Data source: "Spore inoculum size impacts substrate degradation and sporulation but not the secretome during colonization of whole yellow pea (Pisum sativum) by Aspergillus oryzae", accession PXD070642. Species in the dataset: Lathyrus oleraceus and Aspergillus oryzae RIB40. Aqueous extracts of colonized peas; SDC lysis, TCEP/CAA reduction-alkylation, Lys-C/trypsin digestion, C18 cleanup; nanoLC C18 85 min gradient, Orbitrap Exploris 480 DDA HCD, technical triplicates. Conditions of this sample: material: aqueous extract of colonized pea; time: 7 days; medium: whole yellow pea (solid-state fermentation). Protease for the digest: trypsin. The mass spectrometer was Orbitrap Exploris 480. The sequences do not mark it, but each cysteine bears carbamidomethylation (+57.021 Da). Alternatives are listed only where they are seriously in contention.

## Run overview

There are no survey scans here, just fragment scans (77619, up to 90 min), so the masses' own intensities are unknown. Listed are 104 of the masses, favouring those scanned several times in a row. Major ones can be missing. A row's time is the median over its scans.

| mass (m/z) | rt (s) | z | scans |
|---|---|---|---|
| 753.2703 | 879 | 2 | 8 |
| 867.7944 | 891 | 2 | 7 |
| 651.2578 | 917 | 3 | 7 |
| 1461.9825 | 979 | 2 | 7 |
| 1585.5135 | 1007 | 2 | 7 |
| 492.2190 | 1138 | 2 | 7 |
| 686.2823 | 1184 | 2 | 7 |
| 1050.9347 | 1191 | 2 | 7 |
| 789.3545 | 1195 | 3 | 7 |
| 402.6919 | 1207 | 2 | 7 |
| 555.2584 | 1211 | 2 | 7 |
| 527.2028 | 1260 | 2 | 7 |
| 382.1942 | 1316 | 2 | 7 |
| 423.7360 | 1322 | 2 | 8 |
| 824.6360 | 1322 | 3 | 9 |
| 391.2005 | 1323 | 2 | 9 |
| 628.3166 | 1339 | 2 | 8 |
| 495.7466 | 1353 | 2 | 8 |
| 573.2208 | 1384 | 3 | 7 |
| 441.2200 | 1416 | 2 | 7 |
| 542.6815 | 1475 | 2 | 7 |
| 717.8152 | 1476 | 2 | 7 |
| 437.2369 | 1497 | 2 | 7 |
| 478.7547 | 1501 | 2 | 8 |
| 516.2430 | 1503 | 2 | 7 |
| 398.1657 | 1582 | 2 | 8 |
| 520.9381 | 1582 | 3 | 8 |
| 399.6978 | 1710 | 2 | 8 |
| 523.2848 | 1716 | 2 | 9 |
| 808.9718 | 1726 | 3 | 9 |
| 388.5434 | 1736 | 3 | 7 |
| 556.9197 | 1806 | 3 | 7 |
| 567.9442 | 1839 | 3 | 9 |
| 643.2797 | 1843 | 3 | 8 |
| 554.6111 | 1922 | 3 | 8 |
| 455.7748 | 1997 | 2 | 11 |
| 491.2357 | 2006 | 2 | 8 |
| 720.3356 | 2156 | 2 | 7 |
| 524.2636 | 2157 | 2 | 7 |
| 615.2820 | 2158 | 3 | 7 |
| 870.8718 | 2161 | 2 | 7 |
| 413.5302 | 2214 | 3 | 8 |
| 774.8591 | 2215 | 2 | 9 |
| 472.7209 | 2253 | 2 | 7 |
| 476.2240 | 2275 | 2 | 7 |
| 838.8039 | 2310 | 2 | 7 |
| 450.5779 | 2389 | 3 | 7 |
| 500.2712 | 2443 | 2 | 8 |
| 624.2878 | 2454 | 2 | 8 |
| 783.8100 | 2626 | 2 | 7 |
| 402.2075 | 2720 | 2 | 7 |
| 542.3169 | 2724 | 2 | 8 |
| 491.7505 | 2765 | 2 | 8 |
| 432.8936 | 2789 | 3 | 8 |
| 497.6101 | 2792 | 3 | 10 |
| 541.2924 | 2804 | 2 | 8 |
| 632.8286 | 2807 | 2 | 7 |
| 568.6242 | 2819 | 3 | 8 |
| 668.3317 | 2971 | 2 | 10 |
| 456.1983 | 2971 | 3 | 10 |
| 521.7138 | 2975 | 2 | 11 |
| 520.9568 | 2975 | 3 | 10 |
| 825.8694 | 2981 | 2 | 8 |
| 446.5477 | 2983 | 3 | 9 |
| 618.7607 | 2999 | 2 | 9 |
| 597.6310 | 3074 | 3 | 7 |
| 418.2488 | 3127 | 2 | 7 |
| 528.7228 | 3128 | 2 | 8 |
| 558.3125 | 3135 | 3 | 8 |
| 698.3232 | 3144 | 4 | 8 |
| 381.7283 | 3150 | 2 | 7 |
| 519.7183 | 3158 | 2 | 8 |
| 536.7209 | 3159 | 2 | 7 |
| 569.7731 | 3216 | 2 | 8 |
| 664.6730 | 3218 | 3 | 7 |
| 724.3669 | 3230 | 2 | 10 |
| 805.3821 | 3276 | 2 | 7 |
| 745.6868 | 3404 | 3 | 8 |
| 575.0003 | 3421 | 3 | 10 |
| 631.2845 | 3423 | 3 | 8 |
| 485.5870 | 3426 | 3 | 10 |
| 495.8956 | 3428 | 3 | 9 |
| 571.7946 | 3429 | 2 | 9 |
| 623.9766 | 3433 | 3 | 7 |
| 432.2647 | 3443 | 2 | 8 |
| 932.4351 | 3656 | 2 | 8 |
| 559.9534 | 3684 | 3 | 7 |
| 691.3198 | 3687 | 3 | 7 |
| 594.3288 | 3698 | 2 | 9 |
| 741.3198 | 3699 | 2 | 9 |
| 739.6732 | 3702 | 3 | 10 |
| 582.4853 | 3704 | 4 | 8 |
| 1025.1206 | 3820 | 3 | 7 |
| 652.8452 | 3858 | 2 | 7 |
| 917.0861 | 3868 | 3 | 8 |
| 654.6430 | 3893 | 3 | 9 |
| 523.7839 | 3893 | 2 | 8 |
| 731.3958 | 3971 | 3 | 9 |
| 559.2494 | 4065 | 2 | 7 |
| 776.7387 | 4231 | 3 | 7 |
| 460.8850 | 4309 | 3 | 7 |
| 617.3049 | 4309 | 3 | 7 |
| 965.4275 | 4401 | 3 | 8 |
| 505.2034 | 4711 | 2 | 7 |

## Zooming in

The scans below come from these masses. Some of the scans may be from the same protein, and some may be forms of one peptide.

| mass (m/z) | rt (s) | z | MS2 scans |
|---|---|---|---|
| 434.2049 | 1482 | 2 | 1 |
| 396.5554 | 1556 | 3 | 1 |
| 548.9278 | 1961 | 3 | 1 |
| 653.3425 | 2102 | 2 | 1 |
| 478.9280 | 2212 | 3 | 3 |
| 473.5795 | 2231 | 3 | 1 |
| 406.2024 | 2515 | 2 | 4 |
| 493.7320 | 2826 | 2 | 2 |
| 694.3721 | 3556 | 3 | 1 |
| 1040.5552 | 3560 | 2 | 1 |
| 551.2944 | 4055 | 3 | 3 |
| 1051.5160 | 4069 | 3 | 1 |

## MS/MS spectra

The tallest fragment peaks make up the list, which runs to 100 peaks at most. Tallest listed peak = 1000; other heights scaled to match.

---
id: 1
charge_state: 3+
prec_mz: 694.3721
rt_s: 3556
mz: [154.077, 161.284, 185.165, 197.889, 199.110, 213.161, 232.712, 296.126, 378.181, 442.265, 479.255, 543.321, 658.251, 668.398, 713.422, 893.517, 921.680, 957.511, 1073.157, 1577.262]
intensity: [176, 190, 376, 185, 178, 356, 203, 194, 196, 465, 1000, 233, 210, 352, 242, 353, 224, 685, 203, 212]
Peptide: LVLGDAVPESAAPM(ox)GLTPPTK picked at isotope +1 (confidence 0.90)
Source protein: Peptide hydrolase (AO090012000110, Q2UDM9)
Assignments:
442.265 → y4
543.321 → y5
713.422 → y7
957.511 → y9
479.255 → y9²⁺
213.161 → b2
668.398 → b7
893.517 → y9-CH4SO
185.165 → a2
199.110 → int(TP)

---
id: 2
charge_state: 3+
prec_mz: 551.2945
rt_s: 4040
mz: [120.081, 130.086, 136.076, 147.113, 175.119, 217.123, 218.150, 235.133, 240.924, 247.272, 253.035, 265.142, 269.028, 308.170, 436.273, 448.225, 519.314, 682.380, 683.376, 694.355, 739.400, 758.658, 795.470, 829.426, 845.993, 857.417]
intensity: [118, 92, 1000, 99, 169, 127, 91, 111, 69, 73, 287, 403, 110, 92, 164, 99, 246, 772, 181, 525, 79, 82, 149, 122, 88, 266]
Peptide: GHLGTIDYIYSTLAK (confidence 0.99)
Source protein: Peptide hydrolase (AO090012000110, Q2UDM9)
Assignments:
147.113 → y1
218.150 → y2
519.314 → y5
682.380 → y6
795.470 → y7
308.170 → b3
694.355 → b7
857.417 → b8
130.086 → y1-NH3
448.225 → b5-H2O
829.426 → a8
136.076 → immonium Y

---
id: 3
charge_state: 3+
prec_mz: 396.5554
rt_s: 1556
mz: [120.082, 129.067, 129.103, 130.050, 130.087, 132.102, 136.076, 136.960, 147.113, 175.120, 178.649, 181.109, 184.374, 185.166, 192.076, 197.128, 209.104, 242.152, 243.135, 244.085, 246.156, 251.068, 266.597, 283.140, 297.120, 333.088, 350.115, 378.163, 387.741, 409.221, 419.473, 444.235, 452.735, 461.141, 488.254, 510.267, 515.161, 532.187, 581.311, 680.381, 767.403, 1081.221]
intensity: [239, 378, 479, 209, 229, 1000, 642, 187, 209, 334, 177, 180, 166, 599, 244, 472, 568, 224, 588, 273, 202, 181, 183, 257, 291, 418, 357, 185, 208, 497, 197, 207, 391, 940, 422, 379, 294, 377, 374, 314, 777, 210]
Peptide: LVAHSVATYAR (confidence 0.99)
Source protein: Peptide hydrolase (AO090012000110, Q2UDM9)
Assignments:
175.120 → y1
246.156 → y2
409.221 → y3
510.267 → y4
581.311 → y5
680.381 → y6
767.403 → y7
452.735 → y8²⁺
488.254 → y9²⁺
185.166 → a2
136.076 → immonium Y

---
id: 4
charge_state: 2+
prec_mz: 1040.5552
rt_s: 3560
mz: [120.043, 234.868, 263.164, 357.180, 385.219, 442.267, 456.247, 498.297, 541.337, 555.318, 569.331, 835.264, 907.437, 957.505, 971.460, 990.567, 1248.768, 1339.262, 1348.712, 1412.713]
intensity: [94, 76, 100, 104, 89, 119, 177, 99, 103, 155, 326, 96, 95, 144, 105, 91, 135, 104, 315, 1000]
Peptide: LVLGDAVPESAAPM(ox)GLTPPTK (confidence 0.90)
Source protein: Peptide hydrolase (AO090012000110, Q2UDM9)
Assignments:
442.267 → y4
957.505 → y9
1412.713 → y14
498.297 → b5
569.331 → b6
1348.712 → y14-CH4SO
541.337 → a6
357.180 → int(LGDA)

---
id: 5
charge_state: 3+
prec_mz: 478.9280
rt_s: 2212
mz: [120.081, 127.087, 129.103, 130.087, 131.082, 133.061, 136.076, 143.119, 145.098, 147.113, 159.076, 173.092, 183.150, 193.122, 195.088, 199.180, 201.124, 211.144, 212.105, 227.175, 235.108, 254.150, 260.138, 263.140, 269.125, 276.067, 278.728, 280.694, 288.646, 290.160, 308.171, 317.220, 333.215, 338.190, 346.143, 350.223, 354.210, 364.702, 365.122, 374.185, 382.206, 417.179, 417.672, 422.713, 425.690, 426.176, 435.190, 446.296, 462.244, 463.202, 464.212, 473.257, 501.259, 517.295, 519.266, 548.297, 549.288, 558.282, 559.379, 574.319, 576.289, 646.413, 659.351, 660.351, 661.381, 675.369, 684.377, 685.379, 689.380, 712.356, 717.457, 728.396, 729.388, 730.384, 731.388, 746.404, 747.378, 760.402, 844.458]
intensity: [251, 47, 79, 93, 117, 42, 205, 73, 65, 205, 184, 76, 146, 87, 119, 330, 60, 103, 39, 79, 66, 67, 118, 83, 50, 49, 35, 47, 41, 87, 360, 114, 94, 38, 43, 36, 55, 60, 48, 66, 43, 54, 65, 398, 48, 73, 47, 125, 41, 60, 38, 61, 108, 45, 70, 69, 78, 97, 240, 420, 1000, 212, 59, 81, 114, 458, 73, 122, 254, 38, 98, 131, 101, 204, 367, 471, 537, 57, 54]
Peptide: HGIPGGGIATGAEGIK (confidence 0.99)
Source protein: Peptide hydrolase (AO090012000110, Q2UDM9)
Assignments:
147.113 → y1
317.220 → y3
517.295 → y5
574.319 → y6
675.369 → y7
338.190 → y7²⁺
746.404 → y8
195.088 → b2
308.171 → b3
462.244 → b5
519.266 → b6
260.138 → b6²⁺
576.289 → b7
288.646 → b7²⁺
689.380 → b8
760.402 → b9
129.103 → y1-H2O
130.087 → y1-NH3
728.396 → y8-H2O
729.388 → y8-NH3
364.702 → y8-H2O²⁺
290.160 → b3-H2O
501.259 → b6-H2O
558.282 → b7-H2O
548.297 → a7
661.381 → a8
473.257 → p-NH3³⁺
131.082 → int(TG-CO)
145.098 → int(AT-CO)
159.076 → int(TG)
173.092 → int(AT)
183.150 → int(IP-CO)
211.144 → int(IP)
212.105 → int(PGG)
269.125 → int(PGGG)
382.206 → int(PGGGI)

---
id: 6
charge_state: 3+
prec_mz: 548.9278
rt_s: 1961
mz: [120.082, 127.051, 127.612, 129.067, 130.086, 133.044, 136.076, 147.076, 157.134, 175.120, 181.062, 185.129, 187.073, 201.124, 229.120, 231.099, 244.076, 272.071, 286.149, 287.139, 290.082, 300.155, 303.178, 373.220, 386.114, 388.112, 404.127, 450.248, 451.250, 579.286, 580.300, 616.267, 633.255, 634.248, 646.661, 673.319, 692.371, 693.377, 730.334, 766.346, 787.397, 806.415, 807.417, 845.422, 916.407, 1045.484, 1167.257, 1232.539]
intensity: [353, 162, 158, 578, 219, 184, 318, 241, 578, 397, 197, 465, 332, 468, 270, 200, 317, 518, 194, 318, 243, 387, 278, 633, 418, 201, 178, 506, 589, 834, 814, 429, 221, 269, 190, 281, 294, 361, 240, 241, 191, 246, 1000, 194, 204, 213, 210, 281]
Peptide: IADLGEEEYNHPTR picked at isotope +1 (confidence 0.99)
Source protein: Peptide hydrolase (AO090012000110, Q2UDM9)
Assignments:
175.120 → y1
373.220 → y3
787.397 → y6
1045.484 → y8
616.267 → y10²⁺
730.334 → y12²⁺
185.129 → b2
300.155 → b3
157.134 → a2
136.076 → immonium Y

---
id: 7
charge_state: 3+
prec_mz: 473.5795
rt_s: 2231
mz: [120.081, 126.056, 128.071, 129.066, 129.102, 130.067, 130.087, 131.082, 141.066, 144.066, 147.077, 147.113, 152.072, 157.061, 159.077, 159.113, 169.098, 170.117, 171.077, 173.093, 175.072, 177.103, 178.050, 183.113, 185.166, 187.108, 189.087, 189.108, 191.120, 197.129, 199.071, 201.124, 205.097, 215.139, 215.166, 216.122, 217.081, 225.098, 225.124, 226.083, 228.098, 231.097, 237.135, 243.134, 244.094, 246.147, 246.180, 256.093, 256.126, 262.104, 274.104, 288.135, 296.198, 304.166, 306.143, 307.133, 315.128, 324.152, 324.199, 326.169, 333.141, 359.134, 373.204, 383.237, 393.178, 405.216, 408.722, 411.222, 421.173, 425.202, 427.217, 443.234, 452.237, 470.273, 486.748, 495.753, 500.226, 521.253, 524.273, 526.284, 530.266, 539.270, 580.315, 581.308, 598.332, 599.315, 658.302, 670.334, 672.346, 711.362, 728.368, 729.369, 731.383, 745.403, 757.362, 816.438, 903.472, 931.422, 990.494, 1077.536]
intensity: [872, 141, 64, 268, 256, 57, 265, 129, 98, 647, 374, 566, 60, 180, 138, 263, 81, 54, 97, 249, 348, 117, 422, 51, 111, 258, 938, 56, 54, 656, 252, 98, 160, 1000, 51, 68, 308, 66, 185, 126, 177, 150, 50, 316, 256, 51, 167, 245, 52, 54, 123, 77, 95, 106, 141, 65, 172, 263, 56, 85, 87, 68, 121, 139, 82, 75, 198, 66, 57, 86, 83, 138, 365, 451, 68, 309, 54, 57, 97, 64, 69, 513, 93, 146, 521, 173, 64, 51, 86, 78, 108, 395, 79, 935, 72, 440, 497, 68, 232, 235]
Peptide: ELVSSSAFQSHVK (confidence 0.99)
Source protein: Peptide hydrolase (AO090012000110, Q2UDM9)
Assignments:
147.113 → y1
246.180 → y2
383.237 → y3
470.273 → y4
598.332 → y5
745.403 → y6
373.204 → y6²⁺
816.438 → y7
408.722 → y7²⁺
903.472 → y8
452.237 → y8²⁺
990.494 → y9
495.753 → y9²⁺
1077.536 → y10
539.270 → y10²⁺
243.134 → b2
129.102 → y1-H2O
130.087 → y1-NH3
580.315 → y5-H2O
581.308 → y5-NH3
728.368 → y6-NH3
443.234 → y8-H2O²⁺
486.748 → y9-H2O²⁺
530.266 → y10-H2O²⁺
225.124 → b2-H2O
411.222 → b4-H2O
215.139 → a2
131.082 → int(SA-CO)
141.066 → int(SA-H2O)
147.077 → int(SS-CO)
157.061 → int(SS-H2O)
159.077 → int(SA)
159.113 → int(VS-CO)
169.098 → int(VS-H2O)
175.072 → int(SS)
187.108 → int(VS)
225.098 → int(SH)
237.135 → int(HV)
244.094 → int(SSS-H2O)
262.104 → int(SSS)
288.135 → int(SAF-H2O)
306.143 → int(SAF)
333.141 → int(SSSA)
393.178 → int(SSAF)
500.226 → int(FQSH)
120.081 → immonium F

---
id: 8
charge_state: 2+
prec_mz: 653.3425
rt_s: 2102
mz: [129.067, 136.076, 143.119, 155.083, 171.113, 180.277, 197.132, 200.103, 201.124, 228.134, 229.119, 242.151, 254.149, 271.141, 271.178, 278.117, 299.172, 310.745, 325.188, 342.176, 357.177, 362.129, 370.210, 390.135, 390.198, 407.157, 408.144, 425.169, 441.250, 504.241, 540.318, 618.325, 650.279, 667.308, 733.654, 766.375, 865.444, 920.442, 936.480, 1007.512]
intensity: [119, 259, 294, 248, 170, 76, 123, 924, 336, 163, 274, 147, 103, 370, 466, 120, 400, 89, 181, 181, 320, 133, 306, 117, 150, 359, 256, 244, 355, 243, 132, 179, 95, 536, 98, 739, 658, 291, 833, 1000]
Peptide: AGAVAAVVYNNEK (confidence 0.99)
Source protein: Peptide hydrolase (AO090012000110, Q2UDM9)
Assignments:
390.198 → y3
504.241 → y4
667.308 → y5
766.375 → y6
865.444 → y7
936.480 → y8
1007.512 → y9
129.067 → b2
200.103 → b3
299.172 → b4
370.210 → b5
441.250 → b6
540.318 → b7
650.279 → y5-NH3
271.178 → a4
143.119 → int(AV-CO)
171.113 → int(AV)
228.134 → int(GAV)
242.151 → int(AVA)
136.076 → immonium Y

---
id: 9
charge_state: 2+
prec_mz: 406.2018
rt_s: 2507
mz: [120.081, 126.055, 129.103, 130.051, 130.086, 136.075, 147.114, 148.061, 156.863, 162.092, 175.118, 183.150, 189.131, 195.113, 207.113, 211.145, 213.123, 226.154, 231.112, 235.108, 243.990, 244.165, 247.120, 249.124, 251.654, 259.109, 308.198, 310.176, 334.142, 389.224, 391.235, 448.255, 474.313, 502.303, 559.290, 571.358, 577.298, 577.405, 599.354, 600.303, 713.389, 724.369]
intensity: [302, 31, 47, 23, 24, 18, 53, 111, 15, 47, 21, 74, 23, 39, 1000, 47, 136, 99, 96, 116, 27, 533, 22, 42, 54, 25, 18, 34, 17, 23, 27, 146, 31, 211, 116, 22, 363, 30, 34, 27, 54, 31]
Peptide: SFEGFPK (confidence 0.99)
Source protein: Peptide hydrolase (AO090012000110, Q2UDM9)
Assignments:
147.114 → y1
244.165 → y2
391.235 → y3
448.255 → y4
577.298 → y5
724.369 → y6
235.108 → b2
129.103 → y1-H2O
130.086 → y1-NH3
226.154 → y2-H2O
559.290 → y5-H2O
207.113 → a2
334.142 → int(FEG)
120.081 → immonium F

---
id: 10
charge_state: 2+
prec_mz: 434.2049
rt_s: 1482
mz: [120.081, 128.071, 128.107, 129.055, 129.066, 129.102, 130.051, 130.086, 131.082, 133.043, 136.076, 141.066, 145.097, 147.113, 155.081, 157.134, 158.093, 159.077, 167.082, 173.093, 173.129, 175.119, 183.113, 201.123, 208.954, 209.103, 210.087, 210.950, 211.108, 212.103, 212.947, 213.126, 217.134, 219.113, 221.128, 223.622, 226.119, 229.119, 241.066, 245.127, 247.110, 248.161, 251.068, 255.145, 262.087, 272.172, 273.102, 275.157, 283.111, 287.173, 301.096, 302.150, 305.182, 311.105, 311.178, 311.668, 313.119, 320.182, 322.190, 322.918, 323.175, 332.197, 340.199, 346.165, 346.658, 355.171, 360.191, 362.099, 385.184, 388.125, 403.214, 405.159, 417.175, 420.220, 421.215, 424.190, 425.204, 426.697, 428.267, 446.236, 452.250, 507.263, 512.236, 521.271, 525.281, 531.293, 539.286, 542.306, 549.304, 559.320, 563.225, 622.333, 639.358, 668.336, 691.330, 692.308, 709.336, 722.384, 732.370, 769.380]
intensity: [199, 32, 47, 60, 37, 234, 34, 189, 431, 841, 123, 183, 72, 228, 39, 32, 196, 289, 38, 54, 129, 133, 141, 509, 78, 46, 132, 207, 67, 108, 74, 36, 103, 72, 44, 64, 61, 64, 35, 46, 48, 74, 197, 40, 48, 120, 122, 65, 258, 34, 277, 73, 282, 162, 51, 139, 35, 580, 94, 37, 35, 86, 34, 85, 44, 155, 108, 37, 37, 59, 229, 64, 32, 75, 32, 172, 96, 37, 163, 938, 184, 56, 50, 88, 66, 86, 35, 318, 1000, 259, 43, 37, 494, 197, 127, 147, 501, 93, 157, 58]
Peptide: GTCPFGTK (confidence 0.99)
Source protein: Peptide hydrolase (AO090012000110, Q2UDM9)
Assignments:
147.113 → y1
248.161 → y2
305.182 → y3
452.250 → y4
549.304 → y5
275.157 → y5²⁺
709.336 → y6
355.171 → y6²⁺
159.077 → b2
563.225 → b5
129.102 → y1-H2O
130.086 → y1-NH3
287.173 → y3-H2O
531.293 → y5-H2O
691.330 → y6-H2O
692.308 → y6-NH3
346.165 → y6-H2O²⁺
346.658 → y6-NH3²⁺
141.066 → b2-H2O
301.096 → b3-H2O
131.082 → a2
425.204 → p-H2O²⁺
302.150 → int(PFG)
405.159 → int(CPF)
120.081 → immonium F
133.043 → immonium C(cam)

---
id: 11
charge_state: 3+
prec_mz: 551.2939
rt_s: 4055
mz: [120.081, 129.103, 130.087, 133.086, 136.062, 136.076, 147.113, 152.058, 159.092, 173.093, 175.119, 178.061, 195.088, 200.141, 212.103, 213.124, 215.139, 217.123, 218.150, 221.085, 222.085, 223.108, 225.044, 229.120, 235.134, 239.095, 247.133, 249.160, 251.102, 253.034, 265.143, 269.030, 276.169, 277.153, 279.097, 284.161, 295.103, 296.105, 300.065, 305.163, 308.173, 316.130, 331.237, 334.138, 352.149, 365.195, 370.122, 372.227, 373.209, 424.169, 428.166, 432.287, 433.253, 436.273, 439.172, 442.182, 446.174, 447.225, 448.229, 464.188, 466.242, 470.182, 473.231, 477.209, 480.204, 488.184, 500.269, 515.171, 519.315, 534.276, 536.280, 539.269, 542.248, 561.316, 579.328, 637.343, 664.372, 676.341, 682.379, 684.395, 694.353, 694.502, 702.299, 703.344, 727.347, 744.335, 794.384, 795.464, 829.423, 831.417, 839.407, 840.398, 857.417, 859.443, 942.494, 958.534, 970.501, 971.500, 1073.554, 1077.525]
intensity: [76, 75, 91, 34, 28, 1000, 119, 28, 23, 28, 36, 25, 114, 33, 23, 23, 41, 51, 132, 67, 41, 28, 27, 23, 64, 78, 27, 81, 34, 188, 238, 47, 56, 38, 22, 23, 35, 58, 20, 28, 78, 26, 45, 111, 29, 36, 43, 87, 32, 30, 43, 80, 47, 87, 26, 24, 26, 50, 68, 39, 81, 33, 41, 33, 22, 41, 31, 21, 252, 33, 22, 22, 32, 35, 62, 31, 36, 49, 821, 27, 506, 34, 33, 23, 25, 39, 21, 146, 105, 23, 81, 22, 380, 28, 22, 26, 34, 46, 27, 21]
The same precursor as scan 2 and at about the same time. Shared peaks include that scan's b3, b7, b8, y1, y2, y5, y6 and y7.
Peptide: GHLGTIDYIYSTLAK (confidence 0.99)
Source protein: Peptide hydrolase (AO090012000110, Q2UDM9)
Assignments:
147.113 → y1
218.150 → y2
331.237 → y3
432.287 → y4
519.315 → y5
682.379 → y6
795.464 → y7
958.534 → y8
1073.554 → y9
195.088 → b2
308.173 → b3
365.195 → b4
466.242 → b5
579.328 → b6
694.353 → b7
857.417 → b8
970.501 → b9
129.103 → y1-H2O
130.087 → y1-NH3
200.141 → y2-H2O
664.372 → y6-H2O
448.229 → b5-H2O
561.316 → b6-H2O
676.341 → b7-H2O
839.407 → b8-H2O
829.423 → a8
215.139 → int(TI)
223.108 → int(YS-CO)
229.120 → int(ID)
249.160 → int(YI-CO)
251.102 → int(YS)
277.153 → int(YI)
279.097 → int(DY)
334.138 → int(YST-H2O)
352.149 → int(YST)
373.209 → int(STLA)
136.076 → immonium Y

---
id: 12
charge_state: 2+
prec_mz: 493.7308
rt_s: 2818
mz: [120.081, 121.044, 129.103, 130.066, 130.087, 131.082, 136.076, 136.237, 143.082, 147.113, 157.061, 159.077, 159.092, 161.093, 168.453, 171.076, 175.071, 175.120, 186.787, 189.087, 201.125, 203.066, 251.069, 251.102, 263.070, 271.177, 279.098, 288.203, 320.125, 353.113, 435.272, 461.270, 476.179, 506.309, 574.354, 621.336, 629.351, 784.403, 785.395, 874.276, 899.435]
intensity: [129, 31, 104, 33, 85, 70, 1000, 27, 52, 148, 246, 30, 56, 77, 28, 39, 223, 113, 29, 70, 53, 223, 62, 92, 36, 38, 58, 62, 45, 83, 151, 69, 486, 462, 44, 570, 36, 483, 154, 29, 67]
Peptide: SDYDAFIR (confidence 0.99)
Source protein: Peptide hydrolase (AO090012000110, Q2UDM9)
Assignments:
175.120 → y1
288.203 → y2
435.272 → y3
506.309 → y4
621.336 → y5
784.403 → y6
899.435 → y7
203.066 → b2
271.177 → y2-NH3
175.071 → a2
251.102 → int(DY-CO)
279.098 → int(DY)
120.081 → immonium F
136.076 → immonium Y

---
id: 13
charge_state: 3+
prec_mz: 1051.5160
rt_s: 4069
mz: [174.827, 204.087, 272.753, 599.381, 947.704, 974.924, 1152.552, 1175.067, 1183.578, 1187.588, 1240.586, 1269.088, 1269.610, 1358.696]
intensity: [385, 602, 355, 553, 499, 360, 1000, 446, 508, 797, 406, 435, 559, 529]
Peptide: GSLSGTLGNPTPDHVATW(kyn)GLSDEDAAPILEK (confidence 0.30); alternatively anything else (confidence 0.70)
Source protein: Peptide hydrolase (AO090012000110, Q2UDM9), if the peptide is right
Assignments:
599.381 → y5
1187.588 → y11
1183.578 → y22²⁺
1240.586 → y23²⁺
1269.088 → y24²⁺
1175.067 → y22-NH3²⁺

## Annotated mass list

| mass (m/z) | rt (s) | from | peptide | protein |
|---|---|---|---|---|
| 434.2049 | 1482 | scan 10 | GTCPFGTK | Peptide hydrolase (Q2UDM9) |
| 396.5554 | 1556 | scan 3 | LVAHSVATYAR | Peptide hydrolase (Q2UDM9) |
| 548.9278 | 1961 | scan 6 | IADLGEEEYNHPTR picked at isotope +1 | Peptide hydrolase (Q2UDM9) |
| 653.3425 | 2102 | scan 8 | AGAVAAVVYNNEK | Peptide hydrolase (Q2UDM9) |
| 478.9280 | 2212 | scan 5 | HGIPGGGIATGAEGIK | Peptide hydrolase (Q2UDM9) |
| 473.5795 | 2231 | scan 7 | ELVSSSAFQSHVK | Peptide hydrolase (Q2UDM9) |
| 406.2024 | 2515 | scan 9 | SFEGFPK | Peptide hydrolase (Q2UDM9) |
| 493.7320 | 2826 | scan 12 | SDYDAFIR | Peptide hydrolase (Q2UDM9) |
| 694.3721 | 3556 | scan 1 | LVLGDAVPESAAPM(ox)GLTPPTK picked at isotope +1 | Peptide hydrolase (Q2UDM9) |
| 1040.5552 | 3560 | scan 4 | LVLGDAVPESAAPM(ox)GLTPPTK | Peptide hydrolase (Q2UDM9) |
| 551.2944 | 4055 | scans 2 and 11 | GHLGTIDYIYSTLAK | Peptide hydrolase (Q2UDM9) |
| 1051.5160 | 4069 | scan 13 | GSLSGTLGNPTPDHVATW(kyn)GLSDEDAAPILEK (only a guess) | Peptide hydrolase (Q2UDM9), if the peptide is right |

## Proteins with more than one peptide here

- Scans 1, 2, 3, 4, 5, 6, 7, 8, 9, 10, 11 and 12: 10 peptides of Peptide hydrolase (AO090012000110, Q2UDM9). These scans cover residues 37-49, 63-76, 82-96, 120-140, 176-183, 190-202, 399-422 and 463-480 of its 503 residues. Scan 13 may belong here too.